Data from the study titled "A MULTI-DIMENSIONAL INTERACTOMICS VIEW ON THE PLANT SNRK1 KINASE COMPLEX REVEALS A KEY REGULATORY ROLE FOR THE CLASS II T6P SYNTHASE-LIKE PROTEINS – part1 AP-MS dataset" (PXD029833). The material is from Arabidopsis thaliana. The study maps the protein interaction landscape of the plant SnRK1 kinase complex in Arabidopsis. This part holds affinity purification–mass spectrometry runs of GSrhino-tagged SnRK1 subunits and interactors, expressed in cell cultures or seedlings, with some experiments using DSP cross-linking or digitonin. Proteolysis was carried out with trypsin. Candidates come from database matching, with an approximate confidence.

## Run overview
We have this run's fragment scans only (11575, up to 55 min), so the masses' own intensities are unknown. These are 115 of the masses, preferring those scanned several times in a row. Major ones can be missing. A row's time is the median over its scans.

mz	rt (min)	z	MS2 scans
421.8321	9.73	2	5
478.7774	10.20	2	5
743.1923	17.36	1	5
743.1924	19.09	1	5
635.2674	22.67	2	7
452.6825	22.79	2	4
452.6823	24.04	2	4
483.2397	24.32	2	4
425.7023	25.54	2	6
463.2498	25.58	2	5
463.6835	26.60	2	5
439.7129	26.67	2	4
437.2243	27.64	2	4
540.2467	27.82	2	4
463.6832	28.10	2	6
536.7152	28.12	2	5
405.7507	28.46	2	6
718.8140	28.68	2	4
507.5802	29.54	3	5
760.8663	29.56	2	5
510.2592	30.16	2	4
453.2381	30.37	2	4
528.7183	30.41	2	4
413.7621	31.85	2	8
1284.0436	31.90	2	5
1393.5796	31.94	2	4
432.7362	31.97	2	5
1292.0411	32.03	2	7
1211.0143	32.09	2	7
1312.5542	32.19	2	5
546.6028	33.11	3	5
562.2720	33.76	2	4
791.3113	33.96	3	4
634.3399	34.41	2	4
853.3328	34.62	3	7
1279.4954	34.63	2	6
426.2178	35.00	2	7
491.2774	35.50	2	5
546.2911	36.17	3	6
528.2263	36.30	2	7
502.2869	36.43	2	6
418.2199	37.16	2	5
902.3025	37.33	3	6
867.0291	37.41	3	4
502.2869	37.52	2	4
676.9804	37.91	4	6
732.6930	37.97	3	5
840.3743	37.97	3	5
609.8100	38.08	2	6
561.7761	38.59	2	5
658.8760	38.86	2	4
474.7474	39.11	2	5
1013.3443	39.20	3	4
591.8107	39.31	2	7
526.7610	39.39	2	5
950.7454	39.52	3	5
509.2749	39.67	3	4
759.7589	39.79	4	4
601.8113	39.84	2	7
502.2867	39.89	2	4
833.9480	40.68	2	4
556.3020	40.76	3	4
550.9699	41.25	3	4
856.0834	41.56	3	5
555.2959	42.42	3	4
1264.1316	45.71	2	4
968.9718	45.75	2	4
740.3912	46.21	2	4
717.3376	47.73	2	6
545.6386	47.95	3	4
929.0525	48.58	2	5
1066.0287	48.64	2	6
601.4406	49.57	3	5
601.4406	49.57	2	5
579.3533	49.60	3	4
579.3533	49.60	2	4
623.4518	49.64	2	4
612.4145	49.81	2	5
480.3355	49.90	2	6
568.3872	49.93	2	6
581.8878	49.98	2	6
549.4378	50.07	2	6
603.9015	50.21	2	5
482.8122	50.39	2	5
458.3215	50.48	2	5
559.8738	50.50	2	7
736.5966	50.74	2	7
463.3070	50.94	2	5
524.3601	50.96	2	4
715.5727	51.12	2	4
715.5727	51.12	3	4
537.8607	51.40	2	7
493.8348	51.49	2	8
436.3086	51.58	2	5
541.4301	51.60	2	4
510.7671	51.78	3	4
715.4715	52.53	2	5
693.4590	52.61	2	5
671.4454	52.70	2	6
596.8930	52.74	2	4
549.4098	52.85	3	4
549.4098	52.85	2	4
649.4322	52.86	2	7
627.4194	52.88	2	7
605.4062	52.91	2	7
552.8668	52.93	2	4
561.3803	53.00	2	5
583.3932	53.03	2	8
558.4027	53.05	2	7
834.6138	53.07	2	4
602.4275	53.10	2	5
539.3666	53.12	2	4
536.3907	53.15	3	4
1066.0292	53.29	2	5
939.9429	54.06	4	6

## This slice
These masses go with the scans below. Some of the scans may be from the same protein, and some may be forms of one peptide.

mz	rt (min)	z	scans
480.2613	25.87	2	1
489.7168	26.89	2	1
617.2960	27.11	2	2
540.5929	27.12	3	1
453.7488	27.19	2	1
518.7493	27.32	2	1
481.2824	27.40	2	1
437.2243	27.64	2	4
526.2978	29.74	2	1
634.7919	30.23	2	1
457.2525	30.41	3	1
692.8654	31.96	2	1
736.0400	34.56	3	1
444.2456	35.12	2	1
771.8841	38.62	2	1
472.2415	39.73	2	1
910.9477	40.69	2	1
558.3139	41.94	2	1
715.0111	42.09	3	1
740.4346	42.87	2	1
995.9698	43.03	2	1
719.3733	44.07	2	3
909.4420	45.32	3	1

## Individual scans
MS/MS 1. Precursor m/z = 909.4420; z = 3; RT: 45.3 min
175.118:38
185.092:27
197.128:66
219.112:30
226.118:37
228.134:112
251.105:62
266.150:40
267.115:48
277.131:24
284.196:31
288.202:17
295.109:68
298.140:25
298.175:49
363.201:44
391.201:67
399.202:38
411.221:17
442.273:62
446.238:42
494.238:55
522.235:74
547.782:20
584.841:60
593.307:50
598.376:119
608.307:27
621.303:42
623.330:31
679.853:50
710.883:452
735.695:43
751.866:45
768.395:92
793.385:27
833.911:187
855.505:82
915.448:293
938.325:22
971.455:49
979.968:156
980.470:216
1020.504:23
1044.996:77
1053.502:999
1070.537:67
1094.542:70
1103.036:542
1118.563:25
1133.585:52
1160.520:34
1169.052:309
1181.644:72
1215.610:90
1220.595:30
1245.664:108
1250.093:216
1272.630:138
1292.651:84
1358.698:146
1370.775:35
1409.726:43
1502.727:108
Candidate: GGIYMVFEYMDHDLTGLADRPGLR
How sure: secure, 99%
Also possible: n/a
Explained peaks: 175.12 [y1]; 228.13 [b3]; 267.12 [int. YM-CO]; 288.20 [y2]; 295.11 [int. YM]; 442.27 [y4]; 494.24 [a5]; 522.24 [b5]; 584.84 [y11++]; 593.31 [a6]; 598.38 [y5]; 621.30 [b6]; 710.88 [y13++]; 768.40 [y14++]; 833.91 [y15++]; 915.45 [y16++]; 971.46 [y17-NH3++]; 979.97 [y17++]; 980.47 [y17++ isotope]; 1045.00 [y18-NH3++]; 1053.50 [y18++]; 1103.04 [y19++]; 1250.09 [y21++]

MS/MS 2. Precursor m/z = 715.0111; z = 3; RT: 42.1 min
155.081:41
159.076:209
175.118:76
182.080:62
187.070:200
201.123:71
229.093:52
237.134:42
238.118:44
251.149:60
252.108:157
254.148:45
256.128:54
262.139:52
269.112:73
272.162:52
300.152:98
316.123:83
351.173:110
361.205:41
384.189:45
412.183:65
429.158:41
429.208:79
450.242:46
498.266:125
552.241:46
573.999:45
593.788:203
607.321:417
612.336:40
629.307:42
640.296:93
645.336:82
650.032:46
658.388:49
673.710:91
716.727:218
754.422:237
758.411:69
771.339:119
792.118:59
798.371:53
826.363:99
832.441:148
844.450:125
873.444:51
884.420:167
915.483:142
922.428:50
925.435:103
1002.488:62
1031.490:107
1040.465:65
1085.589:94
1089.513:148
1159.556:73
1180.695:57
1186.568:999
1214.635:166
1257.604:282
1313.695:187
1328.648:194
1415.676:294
Candidate: DALSGGNLSAAPSEDLFHVDK
How sure: secure, 99%
Also possible: n/a
Explained peaks: 159.08 [a2]; 187.07 [b2]; 201.12 [int. LS]; 229.09 [int. GGN]; 237.13 [int. HV]; 238.12 [int. APS-H2O]; 256.13 [int. APS]; 262.14 [y2]; 272.16 [a3]; 300.15 [b3]; 316.12 [int. SGGN]; 361.21 [y3]; 429.16 [int. PSED]; 498.27 [y4]; 593.79 [y10++]; 629.31 [y11++]; 645.34 [y5]; 758.41 [y6]; 798.37 [b9-NH3]; 873.44 [y7]; 922.43 [y18++]; 1002.49 [y8]; 1089.51 [y9]; 1186.57 [y10]; 1257.60 [y11]; 1328.65 [y12]; 1415.68 [y13]

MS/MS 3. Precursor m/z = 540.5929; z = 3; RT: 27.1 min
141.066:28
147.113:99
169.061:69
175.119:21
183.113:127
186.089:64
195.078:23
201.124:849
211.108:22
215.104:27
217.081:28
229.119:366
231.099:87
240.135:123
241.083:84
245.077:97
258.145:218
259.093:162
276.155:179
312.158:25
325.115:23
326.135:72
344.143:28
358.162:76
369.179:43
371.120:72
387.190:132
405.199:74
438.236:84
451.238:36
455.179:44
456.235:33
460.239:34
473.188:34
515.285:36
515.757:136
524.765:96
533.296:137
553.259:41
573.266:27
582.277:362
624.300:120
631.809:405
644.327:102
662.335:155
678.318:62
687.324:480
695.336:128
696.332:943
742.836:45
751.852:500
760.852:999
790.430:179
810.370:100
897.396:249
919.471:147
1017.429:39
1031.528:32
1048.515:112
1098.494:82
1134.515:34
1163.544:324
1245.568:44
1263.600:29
Candidate: VEEVDEEKEKEEK
How sure: secure, 99%
Also possible: n/a
Explained peaks: 147.11 [y1]; 201.12 [a2]; 211.11 [b2-H2O]; 215.10 [int. VD]; 217.08 [int. DE-CO]; 229.12 [b2]; 231.10 [int. EE-CO]; 241.08 [int. EE-H2O]; 245.08 [int. DE]; 258.15 [y2-H2O]; 259.09 [int. EE]; 276.16 [y2]; 326.14 [int. EVD-H2O]; 344.14 [int. EVD]; 358.16 [b3]; 387.19 [y3-H2O]; 405.20 [y3]; 451.24 [y7-H2O++]; 460.24 [y7++]; 473.19 [int. EEVD]; 515.29 [y4-H2O]; 515.76 [y8-H2O++]; 524.77 [y8++]; 533.30 [y4]; 573.27 [y9-H2O++]; 582.28 [y9++]; 631.81 [y10++]; 644.33 [y5-H2O]; 662.34 [y5]; 687.32 [y11-H2O++]; 696.33 [y11++]; 751.85 [y12-H2O++]; 760.85 [y12++]; 790.43 [y6]; 919.47 [y7]; 1048.52 [y8]; 1163.54 [y9]

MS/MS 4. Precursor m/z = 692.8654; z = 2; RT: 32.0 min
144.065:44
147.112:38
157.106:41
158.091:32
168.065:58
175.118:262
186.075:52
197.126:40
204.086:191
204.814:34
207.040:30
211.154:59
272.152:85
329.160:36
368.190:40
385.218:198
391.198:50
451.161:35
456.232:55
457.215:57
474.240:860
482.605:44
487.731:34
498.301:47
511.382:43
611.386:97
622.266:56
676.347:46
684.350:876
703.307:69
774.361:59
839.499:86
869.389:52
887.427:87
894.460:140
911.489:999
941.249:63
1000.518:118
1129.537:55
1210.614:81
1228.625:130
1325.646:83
Candidate: RVEIIANDQGNR
How sure: secure, 99%
Also possible: n/a
Explained peaks: 157.11 [y1-H2O]; 158.09 [y1-NH3]; 175.12 [y1]; 368.19 [b3-NH3]; 385.22 [b3]; 456.23 [y4-H2O]; 457.22 [y4-NH3]; 474.24 [y4]; 498.30 [b4]; 611.39 [b5]; 684.35 [precursor-NH3++]; 703.31 [y6]; 887.43 [y8]; 894.46 [b8-NH3]; 911.49 [b8]; 1000.52 [y9]; 1210.61 [b11]; 1228.63 [y11]

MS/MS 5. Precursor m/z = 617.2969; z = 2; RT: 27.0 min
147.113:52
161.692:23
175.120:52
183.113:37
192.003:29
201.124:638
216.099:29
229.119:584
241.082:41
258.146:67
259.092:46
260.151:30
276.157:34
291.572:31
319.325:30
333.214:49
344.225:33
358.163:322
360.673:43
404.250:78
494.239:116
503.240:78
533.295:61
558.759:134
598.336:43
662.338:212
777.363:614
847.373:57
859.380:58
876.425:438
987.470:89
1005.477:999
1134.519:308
Against scan 3, this peptide measures about 386.18 Da lighter. Recurring here: that scan's b2, b3, y1 and y2. Moved by the same mass, divided by the ion's charge: scan 3's y6 to 404.25 (y3 here), y7 to 533.30 (y4 here), y8 to 662.34 (y5 here), y9 to 777.36 (y6 here), y11++ to 503.24 (y8++ here).
Candidate: VEEVDEEKEK
How sure: secure, 99%
Also possible: n/a
Explained peaks: 147.11 [y1]; 201.12 [a2]; 229.12 [b2]; 241.08 [int. EE-H2O]; 258.15 [y2-H2O]; 259.09 [int. EE]; 276.16 [y2]; 358.16 [b3]; 404.25 [y3]; 494.24 [y8-H2O++]; 503.24 [y8++]; 533.30 [y4]; 558.76 [y9-H2O++]; 662.34 [y5]; 777.36 [y6]; 876.43 [y7]; 987.47 [y8-H2O]; 1005.48 [y8]; 1134.52 [y9]

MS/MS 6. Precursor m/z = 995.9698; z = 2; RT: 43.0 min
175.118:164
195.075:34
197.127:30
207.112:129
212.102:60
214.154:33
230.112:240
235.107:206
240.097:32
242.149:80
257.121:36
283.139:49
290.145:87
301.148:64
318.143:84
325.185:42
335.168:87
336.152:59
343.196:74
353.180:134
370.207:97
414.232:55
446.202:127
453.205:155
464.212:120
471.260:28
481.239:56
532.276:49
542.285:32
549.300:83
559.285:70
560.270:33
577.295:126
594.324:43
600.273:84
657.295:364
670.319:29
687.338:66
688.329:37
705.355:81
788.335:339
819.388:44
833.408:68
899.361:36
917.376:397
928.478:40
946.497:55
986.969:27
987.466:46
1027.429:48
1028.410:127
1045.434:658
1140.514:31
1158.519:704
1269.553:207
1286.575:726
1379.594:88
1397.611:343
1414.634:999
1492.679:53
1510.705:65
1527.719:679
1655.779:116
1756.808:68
Candidate: YATQLQQLQEMGFYDR
How sure: secure, 99%
Also possible: n/a
Explained peaks: 175.12 [y1]; 207.11 [a2]; 212.10 [int. TQ-H2O]; 214.15 [int. QL-CO]; 230.11 [int. TQ]; 235.11 [b2]; 242.15 [int. QL]; 257.12 [int. QQ]; 283.14 [int. ATQ-H2O]; 290.15 [y2]; 301.15 [int. ATQ]; 318.14 [b3-H2O]; 325.19 [int. TQL-H2O]; 336.15 [b3]; 343.20 [int. TQL]; 370.21 [int. QLQ]; 414.23 [int. ATQL]; 446.20 [b4-H2O]; 453.21 [y3]; 464.21 [b4]; 549.30 [a5]; 559.29 [b5-H2O]; 560.27 [b5-NH3]; 577.30 [b5]; 600.27 [y4]; 657.30 [y5]; 687.34 [b6-H2O]; 688.33 [b6-NH3]; 705.36 [b6]; 788.34 [y6]; 819.39 [y13-H2O++]; 833.41 [b7]; 899.36 [y7-H2O]; 917.38 [y7]; 928.48 [b8-H2O]; 946.50 [b8]; 986.97 [precursor-H2O++]; 987.47 [precursor-H2O++ isotope]; 1027.43 [y8-H2O]; 1028.41 [y8-NH3]; 1045.43 [y8]; 1140.51 [y9-H2O]; 1158.52 [y9]; 1269.55 [y10-NH3]; 1286.58 [y10]; 1397.61 [y11-NH3]; 1414.63 [y11]; 1510.71 [y12-NH3]; 1527.72 [y12]; 1655.78 [y13]; 1756.81 [y14]

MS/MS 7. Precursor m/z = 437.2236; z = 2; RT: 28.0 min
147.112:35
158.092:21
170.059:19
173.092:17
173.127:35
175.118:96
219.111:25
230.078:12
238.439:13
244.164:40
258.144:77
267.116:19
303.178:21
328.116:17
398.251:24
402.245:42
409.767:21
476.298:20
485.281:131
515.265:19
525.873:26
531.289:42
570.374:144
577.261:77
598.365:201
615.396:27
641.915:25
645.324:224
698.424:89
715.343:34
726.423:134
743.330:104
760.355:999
Candidate: IDENVQR
How sure: probable, 85%
Also possible: n/a
Explained peaks: 158.09 [y1-NH3]; 175.12 [y1]; 303.18 [y2]; 402.25 [y3]; 645.32 [y5]; 743.33 [y6-NH3]; 760.36 [y6]

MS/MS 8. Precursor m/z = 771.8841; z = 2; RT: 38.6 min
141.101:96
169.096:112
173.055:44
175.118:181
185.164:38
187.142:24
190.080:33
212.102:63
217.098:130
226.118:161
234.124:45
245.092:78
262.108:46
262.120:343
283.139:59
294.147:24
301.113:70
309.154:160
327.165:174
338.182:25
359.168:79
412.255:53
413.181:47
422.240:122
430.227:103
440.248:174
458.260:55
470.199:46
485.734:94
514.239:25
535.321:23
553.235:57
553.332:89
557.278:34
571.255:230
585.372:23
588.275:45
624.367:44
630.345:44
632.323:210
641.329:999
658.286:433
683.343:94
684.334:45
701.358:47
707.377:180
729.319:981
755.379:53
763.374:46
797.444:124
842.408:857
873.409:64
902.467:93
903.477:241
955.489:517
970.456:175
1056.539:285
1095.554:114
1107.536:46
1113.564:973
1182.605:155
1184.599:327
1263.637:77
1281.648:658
Candidate: FNPAGTLIASGSHDR
How sure: secure, 99%
Also possible: n/a
Explained peaks: 141.10 [int. PA-CO]; 169.10 [int. PA]; 175.12 [y1]; 212.10 [int. NP]; 226.12 [int. PAG]; 234.12 [a2]; 245.09 [b2-NH3]; 262.12 [b2]; 283.14 [int. NPA]; 327.17 [int. PAGT]; 359.17 [b3]; 413.18 [b4-NH3]; 440.25 [int. PAGTL]; 470.20 [b5-NH3]; 514.24 [y4]; 553.33 [int. PAGTLI]; 557.28 [y11++]; 571.26 [y5]; 588.28 [b6]; 632.32 [y13-H2O++]; 641.33 [y13++]; 658.29 [y6]; 683.34 [b7-H2O]; 684.33 [b7-NH3]; 701.36 [b7]; 729.32 [y7]; 763.37 [precursor-NH3++]; 842.41 [y8]; 955.49 [y9]; 1056.54 [y10]; 1095.55 [y11-H2O]; 1113.56 [y11]; 1184.60 [y12]; 1263.64 [y13-H2O]; 1281.65 [y13]

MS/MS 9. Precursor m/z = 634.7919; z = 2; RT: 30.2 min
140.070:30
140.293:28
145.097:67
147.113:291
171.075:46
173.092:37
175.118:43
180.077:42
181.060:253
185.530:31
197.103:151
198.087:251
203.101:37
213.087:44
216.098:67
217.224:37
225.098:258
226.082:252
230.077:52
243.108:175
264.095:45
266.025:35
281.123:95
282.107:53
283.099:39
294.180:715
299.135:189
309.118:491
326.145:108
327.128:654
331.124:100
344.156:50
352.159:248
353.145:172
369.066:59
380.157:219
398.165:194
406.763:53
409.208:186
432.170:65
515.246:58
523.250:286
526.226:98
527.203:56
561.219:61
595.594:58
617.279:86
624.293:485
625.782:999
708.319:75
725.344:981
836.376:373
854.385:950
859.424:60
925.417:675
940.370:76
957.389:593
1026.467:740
Candidate: QNTAETTNDFK
How sure: secure, 99%
Also possible: n/a
Explained peaks: 145.10 [int. TA-CO]; 147.11 [y1]; 173.09 [int. TA]; 198.09 [int. NT-H2O]; 203.10 [int. TT]; 216.10 [int. NT]; 225.10 [b2-H2O]; 226.08 [b2-NH3]; 230.08 [int. ND]; 243.11 [b2]; 294.18 [y2]; 326.15 [b3-H2O]; 327.13 [b3-NH3]; 331.12 [int. TND]; 344.16 [b3]; 398.17 [b4-NH3]; 409.21 [y3]; 432.17 [int. TTND]; 523.25 [y4]; 526.23 [b5-H2O]; 527.20 [b5-NH3]; 624.29 [y5]; 625.78 [precursor-H2O++]; 708.32 [y6-NH3]; 725.34 [y6]; 836.38 [y7-H2O]; 854.39 [y7]; 925.42 [y8]; 957.39 [b9-H2O]; 1026.47 [y9]

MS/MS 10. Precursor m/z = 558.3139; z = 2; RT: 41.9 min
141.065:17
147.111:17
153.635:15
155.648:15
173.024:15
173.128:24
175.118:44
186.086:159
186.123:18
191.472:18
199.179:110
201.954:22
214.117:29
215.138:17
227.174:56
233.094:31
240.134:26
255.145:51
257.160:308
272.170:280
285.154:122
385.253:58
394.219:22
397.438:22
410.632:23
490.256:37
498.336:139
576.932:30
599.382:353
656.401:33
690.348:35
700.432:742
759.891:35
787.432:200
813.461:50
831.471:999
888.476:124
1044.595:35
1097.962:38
Candidate: AGGVMTTLIPR
How sure: secure, 99%
Also possible: n/a
Explained peaks: 175.12 [y1]; 186.09 [b3]; 199.18 [int. LI-CO]; 214.12 [int. GGV]; 215.14 [int. TL]; 227.17 [int. LI]; 233.09 [int. MT]; 255.15 [y2-NH3]; 257.16 [a4]; 272.17 [y2]; 285.15 [b4]; 385.25 [y3]; 498.34 [y4]; 599.38 [y5]; 700.43 [y6]; 813.46 [y7-H2O]; 831.47 [y7]

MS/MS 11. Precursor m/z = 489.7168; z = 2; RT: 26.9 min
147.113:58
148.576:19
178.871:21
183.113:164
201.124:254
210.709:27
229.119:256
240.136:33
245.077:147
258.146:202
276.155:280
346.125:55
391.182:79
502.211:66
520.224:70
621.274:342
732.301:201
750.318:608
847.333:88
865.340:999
Candidate: LDETEDEK
How sure: secure, 99%
Also possible: n/a
Explained peaks: 147.11 [y1]; 201.12 [a2]; 229.12 [b2]; 245.08 [int. DE]; 258.15 [y2-H2O]; 276.16 [y2]; 346.13 [int. DET]; 391.18 [y3]; 502.21 [y4-H2O]; 520.22 [y4]; 621.27 [y5]; 732.30 [y6-H2O]; 750.32 [y6]; 847.33 [y7-H2O]; 865.34 [y7]

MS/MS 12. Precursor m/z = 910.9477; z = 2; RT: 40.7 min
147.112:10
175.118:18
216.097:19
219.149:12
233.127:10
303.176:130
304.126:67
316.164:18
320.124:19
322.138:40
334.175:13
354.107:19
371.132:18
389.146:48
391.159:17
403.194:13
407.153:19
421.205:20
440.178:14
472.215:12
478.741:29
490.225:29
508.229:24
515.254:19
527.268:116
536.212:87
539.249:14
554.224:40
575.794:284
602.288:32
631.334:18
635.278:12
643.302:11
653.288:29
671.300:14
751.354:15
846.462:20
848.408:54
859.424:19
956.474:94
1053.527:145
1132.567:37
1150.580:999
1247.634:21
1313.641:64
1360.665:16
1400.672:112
Candidate: SSFVSYPPPGSISPDQR
How sure: secure, 99%
Also possible: n/a
Explained peaks: 175.12 [y1]; 303.18 [y2]; 304.13 [b3-H2O]; 316.16 [int. SFV-H2O]; 322.14 [b3]; 334.18 [int. SFV]; 403.19 [b4-H2O]; 421.21 [b4]; 478.74 [y9++]; 490.23 [b5-H2O]; 515.25 [y4]; 527.27 [y10++]; 575.79 [y11++]; 602.29 [y5]; 643.30 [a6]; 653.29 [b6-H2O]; 671.30 [b6]; 859.42 [y8]; 956.47 [y9]; 1053.53 [y10]; 1132.57 [y11-H2O]; 1150.58 [y11]; 1313.64 [y12]; 1400.67 [y13]

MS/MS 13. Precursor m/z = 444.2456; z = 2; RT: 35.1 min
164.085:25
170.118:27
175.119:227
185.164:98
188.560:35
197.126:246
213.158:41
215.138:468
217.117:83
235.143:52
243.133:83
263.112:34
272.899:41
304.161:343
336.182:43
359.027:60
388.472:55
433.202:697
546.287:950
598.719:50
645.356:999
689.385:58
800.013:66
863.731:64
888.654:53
Candidate: EIVIEER
How sure: secure, 99%
Also possible: n/a
Explained peaks: 175.12 [y1]; 185.16 [int. IV-CO]; 213.16 [int. IV]; 215.14 [a2]; 243.13 [b2]; 304.16 [y2]; 433.20 [y3]; 546.29 [y4]; 645.36 [y5]

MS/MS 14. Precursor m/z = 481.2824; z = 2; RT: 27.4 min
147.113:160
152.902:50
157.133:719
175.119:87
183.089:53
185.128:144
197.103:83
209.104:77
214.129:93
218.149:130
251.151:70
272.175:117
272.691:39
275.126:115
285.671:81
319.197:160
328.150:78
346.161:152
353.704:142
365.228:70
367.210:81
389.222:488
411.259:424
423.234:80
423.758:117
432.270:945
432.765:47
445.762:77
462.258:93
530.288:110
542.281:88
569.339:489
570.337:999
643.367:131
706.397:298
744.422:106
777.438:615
Candidate: AIAHHLTAK
How sure: secure, 99%
Also possible: n/a
Explained peaks: 147.11 [y1]; 157.13 [a2]; 185.13 [b2]; 209.10 [int. AH]; 218.15 [y2]; 251.15 [int. HL]; 275.13 [int. HH]; 319.20 [y3]; 346.16 [int. AHH]; 353.70 [y6++]; 389.22 [y7++]; 423.23 [int. HLTA]; 445.76 [y8++]; 530.29 [b5]; 569.34 [y5]; 643.37 [b6]; 706.40 [y6]; 744.42 [b7]; 777.44 [y7]

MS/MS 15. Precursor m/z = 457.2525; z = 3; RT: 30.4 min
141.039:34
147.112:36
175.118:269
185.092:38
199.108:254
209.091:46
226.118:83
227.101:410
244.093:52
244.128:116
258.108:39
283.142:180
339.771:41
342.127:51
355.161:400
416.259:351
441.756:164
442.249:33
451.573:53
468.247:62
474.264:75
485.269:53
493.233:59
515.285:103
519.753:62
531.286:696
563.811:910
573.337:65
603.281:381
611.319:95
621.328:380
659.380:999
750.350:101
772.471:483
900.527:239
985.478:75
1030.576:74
Candidate: KDPEQIKDQIR
How sure: secure, 99%
Also possible: n/a
Explained peaks: 175.12 [y1]; 226.12 [b2-H2O]; 227.10 [b2-NH3]; 244.09 [int. DQ]; 244.13 [b2]; 258.11 [int. EQ]; 342.13 [int. DPE]; 355.16 [int. PEQ]; 416.26 [y3]; 441.76 [y7-H2O++]; 442.25 [y7-NH3++]; 451.57 [precursor-NH3+++]; 485.27 [int. QIKD]; 515.29 [y8++]; 531.29 [y4]; 563.81 [y9++]; 621.33 [y10++]; 659.38 [y5]; 772.47 [y6]; 900.53 [y7]

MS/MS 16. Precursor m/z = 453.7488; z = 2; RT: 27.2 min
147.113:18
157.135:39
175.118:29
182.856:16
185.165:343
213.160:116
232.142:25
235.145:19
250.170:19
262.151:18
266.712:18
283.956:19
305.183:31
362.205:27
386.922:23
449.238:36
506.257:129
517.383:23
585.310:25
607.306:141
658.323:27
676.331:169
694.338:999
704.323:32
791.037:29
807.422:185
Candidate: VLSTGSGGTK
How sure: uncertain, 50%
Also possible: VISTGSGGTK - uncertain, 50%
The I/L forms fit the peaks equally well.
Explained peaks, assuming the first: 147.11 [y1]; 185.17 [a2]; 213.16 [b2]; 305.18 [y3]; 362.21 [y4]; 449.24 [y5]; 506.26 [y6]; 607.31 [y7]; 676.33 [y8-H2O]; 694.34 [y8]; 807.42 [y9]

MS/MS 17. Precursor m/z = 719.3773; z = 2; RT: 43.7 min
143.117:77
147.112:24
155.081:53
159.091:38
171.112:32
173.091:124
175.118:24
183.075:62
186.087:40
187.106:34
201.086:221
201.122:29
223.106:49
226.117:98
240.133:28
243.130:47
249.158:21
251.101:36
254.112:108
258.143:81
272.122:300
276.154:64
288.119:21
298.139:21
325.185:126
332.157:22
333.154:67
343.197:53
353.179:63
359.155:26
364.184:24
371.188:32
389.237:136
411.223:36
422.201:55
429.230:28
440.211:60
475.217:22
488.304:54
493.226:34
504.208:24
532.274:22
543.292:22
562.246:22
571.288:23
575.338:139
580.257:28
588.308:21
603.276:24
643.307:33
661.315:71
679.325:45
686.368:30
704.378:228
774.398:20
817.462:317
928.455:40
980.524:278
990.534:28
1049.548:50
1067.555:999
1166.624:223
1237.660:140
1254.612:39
Candidate: EAAVSYLESVIEK
How sure: secure, 99%
Also possible: n/a
Explained peaks: 143.12 [int. AV-CO]; 147.11 [y1]; 171.11 [int. AV]; 173.09 [a2]; 183.08 [b2-H2O]; 187.11 [int. VS]; 201.09 [b2]; 223.11 [int. SY-CO]; 243.13 [int. LE]; 251.10 [int. SY]; 254.11 [b3-H2O]; 258.14 [y2-H2O]; 272.12 [b3]; 276.15 [y2]; 343.20 [a4]; 353.18 [b4-H2O]; 364.18 [int. SYL]; 371.19 [b4]; 389.24 [y3]; 429.23 [int. LESV]; 440.21 [b5-H2O]; 488.30 [y4]; 493.23 [int. SYLE]; 575.34 [y5]; 603.28 [b6-H2O]; 686.37 [y6-H2O]; 704.38 [y6]; 817.46 [y7]; 980.52 [y8]; 1049.55 [y9-H2O]; 1067.56 [y9]; 1166.62 [y10]; 1237.66 [y11]

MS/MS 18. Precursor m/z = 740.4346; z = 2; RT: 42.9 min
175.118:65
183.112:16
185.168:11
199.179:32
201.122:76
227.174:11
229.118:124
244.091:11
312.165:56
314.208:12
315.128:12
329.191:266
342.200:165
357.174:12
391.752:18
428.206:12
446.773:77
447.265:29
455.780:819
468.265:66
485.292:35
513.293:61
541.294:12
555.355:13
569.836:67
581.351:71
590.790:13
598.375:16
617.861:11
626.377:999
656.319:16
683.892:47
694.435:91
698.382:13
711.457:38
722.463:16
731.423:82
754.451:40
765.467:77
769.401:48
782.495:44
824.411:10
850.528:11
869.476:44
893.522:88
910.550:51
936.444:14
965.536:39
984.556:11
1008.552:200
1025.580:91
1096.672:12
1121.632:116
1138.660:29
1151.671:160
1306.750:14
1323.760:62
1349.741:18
Candidate: IDILDQALLRPGR
How sure: secure, 99%
Also possible: n/a
Explained peaks: 175.12 [y1]; 199.18 [int. IL-CO]; 201.12 [a2]; 227.17 [int. IL]; 229.12 [b2]; 244.09 [int. DQ]; 312.17 [y3-NH3]; 314.21 [a3]; 315.13 [int. DQA]; 329.19 [y3]; 342.20 [b3]; 357.17 [int. LDQ]; 391.75 [y7++]; 447.27 [y8-NH3++]; 455.78 [y8++]; 468.27 [y4-NH3]; 485.29 [y4]; 513.29 [y9++]; 569.84 [y10++]; 581.35 [y5-NH3]; 598.38 [y5]; 617.86 [y11-NH3++]; 626.38 [y11++]; 683.89 [y12++]; 694.44 [y6-NH3]; 711.46 [y6]; 731.42 [precursor-H2O++]; 765.47 [y7-NH3]; 769.40 [b7]; 782.50 [y7]; 893.52 [y8-NH3]; 910.55 [y8]; 1008.55 [y9-NH3]; 1025.58 [y9]; 1121.63 [y10-NH3]; 1138.66 [y10]; 1151.67 [b10]; 1349.74 [y12-NH3]

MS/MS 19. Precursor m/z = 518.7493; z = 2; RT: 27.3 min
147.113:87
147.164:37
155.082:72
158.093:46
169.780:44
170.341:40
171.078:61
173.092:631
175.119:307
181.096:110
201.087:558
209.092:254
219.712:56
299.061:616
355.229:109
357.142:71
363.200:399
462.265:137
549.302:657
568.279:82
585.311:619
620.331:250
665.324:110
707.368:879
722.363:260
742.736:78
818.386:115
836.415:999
Candidate: AEESASVSTR
How sure: secure, 99%
Also possible: n/a
Explained peaks: 158.09 [y1-NH3]; 173.09 [a2]; 175.12 [y1]; 201.09 [b2]; 363.20 [y3]; 462.27 [y4]; 549.30 [y5]; 620.33 [y6]; 707.37 [y7]; 836.42 [y8]

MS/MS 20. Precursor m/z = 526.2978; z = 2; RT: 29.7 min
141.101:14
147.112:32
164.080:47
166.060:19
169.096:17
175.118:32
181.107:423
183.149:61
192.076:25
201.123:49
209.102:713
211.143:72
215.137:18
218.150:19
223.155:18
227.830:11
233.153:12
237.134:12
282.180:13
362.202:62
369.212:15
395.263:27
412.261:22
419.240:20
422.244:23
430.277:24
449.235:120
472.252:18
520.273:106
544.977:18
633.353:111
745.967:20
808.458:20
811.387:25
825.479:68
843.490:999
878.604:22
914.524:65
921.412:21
Candidate: HAPIIASGSAK
How sure: secure, 99%
Also possible: n/a
Explained peaks: 141.10 [int. AP-CO]; 147.11 [y1]; 169.10 [int. AP]; 181.11 [a2]; 183.15 [int. PI-CO]; 201.12 [y2-NH3]; 209.10 [b2]; 211.14 [int. PI]; 218.15 [y2]; 282.18 [int. API]; 362.20 [y4]; 395.26 [int. APII]; 419.24 [b4]; 422.24 [y9++]; 449.24 [y5]; 520.27 [y6]; 633.35 [y7]; 825.48 [y9-H2O]; 843.49 [y9]; 914.52 [y10]

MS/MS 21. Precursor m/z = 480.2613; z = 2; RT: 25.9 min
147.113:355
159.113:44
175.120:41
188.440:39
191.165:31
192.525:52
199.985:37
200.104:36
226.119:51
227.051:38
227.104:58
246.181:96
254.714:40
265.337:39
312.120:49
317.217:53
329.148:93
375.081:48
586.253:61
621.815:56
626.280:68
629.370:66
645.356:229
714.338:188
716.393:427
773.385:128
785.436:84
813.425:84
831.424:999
Candidate: KDAAQEAVK
How sure: secure, 99%
Also possible: n/a
Explained peaks: 147.11 [y1]; 200.10 [int. AQ]; 226.12 [b2-H2O]; 227.10 [b2-NH3]; 246.18 [y2]; 317.22 [y3]; 329.15 [int. AQE]; 626.28 [b6-NH3]; 645.36 [y6]; 714.34 [b7]; 716.39 [y7]; 813.43 [b8]; 831.42 [y8]

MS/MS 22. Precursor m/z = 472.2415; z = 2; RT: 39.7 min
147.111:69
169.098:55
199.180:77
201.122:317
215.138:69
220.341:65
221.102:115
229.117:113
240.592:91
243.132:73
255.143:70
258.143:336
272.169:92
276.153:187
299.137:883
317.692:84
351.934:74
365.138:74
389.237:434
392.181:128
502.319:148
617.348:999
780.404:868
Candidate: YYDILEK
How sure: secure, 99%
Also possible: n/a
Explained peaks: 147.11 [y1]; 201.12 [int. DI-CO]; 215.14 [int. LE-CO]; 229.12 [int. DI]; 243.13 [int. LE]; 258.14 [y2-H2O]; 276.15 [y2]; 299.14 [a2]; 389.24 [y3]; 392.18 [int. YDI]; 502.32 [y4]; 617.35 [y5]; 780.40 [y6]

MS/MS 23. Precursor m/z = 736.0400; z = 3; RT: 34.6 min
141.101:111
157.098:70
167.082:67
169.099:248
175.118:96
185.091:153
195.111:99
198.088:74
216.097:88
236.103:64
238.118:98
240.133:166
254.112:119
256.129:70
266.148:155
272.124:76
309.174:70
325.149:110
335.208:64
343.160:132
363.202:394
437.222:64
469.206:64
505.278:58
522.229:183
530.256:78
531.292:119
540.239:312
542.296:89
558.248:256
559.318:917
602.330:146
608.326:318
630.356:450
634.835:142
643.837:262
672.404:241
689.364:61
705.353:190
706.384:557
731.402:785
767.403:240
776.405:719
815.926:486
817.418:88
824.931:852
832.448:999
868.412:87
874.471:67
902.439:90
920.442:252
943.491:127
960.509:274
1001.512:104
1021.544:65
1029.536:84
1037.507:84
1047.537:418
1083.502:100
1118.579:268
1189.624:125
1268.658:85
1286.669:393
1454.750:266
Candidate: GSAPSSAPPPAPAASQTTAPSVTR
How sure: secure, 99%
Also possible: n/a
Explained peaks: 157.10 [int. PS-CO]; 167.08 [int. PS-H2O]; 175.12 [y1]; 185.09 [int. PS]; 195.11 [int. PP]; 198.09 [b3-H2O]; 216.10 [b3]; 238.12 [int. SAP-H2O]; 240.13 [int. APA]; 254.11 [int. PSS-H2O]; 256.13 [int. SAP]; 266.15 [int. APP]; 272.12 [int. PSS]; 343.16 [int. SAPS]; 363.20 [int. APPP]; 469.21 [b6-H2O]; 505.28 [int. PPAPAA]; 530.26 [a7]; 531.29 [int. PPPAPA]; 540.24 [b7-H2O]; 542.30 [y5-NH3]; 558.25 [b7]; 559.32 [y5]; 630.36 [y6]; 634.84 [y13-H2O++]; 643.84 [y13++]; 731.40 [y7]; 767.40 [y16-H2O++]; 776.41 [y16++]; 815.93 [y17-H2O++]; 824.93 [y17++]; 832.45 [y8]; 902.44 [b11-H2O]; 920.44 [b11]; 943.49 [y9-NH3]; 960.51 [y9]; 1029.54 [y10-H2O]; 1047.54 [y10]; 1118.58 [y11]; 1189.62 [y12]; 1268.66 [y13-H2O]; 1286.67 [y13]; 1454.75 [y15]

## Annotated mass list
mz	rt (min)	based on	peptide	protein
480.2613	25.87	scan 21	KDAAQEAVK	RPL24A (or a close relative)
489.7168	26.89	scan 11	LDETEDEK	HSP90-3 (or a close relative)
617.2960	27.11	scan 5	VEEVDEEKEK	HSP90-3 (or a close relative)
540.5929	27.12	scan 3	VEEVDEEKEKEEK	HSP90-3 (or a close relative)
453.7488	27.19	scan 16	VLSTGSGGTK (I or L uncertain)	HDG6
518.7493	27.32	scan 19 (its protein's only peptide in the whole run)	AEESASVSTR	PNP2 (rests on one peptide)
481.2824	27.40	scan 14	AIAHHLTAK	Translation initiation factor eIF2B subunit gamma (Q1G3F7)
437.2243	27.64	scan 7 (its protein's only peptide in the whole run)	IDENVQR	SRK2I (or a close relative) (rests on one peptide)
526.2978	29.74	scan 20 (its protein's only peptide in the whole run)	HAPIIASGSAK	RAPTOR1 (or a close relative) (rests on one peptide)
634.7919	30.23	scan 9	QNTAETTNDFK	EBP2
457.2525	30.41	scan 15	KDPEQIKDQIR	ELF5
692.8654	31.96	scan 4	RVEIIANDQGNR	HSP70-1 (or a close relative)
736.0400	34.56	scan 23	GSAPSSAPPPAPAASQTTAPSVTR	DSK2B
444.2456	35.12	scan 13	EIVIEER	At2g05830
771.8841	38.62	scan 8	FNPAGTLIASGSHDR	At2g43770 (O22826)
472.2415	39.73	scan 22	YYDILEK	At3g62310
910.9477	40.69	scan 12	SSFVSYPPPGSISPDQR	PAT1
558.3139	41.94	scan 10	AGGVMTTLIPR	HSP70-1
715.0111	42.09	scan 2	DALSGGNLSAAPSEDLFHVDK	At2g40430
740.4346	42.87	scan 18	IDILDQALLRPGR	RPT6A (or a close relative)
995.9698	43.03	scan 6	YATQLQQLQEMGFYDR	DSK2B
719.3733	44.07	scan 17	EAAVSYLESVIEK	RPN9A
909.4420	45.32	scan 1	GGIYMVFEYMDHDLTGLADRPGLR	CDKC-2 (or a close relative)

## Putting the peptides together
- Scans 3, 5 and 11: 3 peptides of Heat shock protein 90-3 (HSP90-3, P51818). These scans cover residues 234-246 and 522-529 of its 699 residues. Each could also come from a close relative.
- Scans 4 and 10: 2 peptides of Heat shock 70 kDa protein 1 (HSP70-1, P22953). These scans cover residues 28-39 and 412-422 of its 651 residues. 1 of the peptides could also come from a close relative.
- Scans 6 and 23: 2 peptides of Ubiquitin domain-containing protein DSK2b (DSK2B, Q9SII8). These scans cover residues 89-112 and 509-524 of its 551 residues.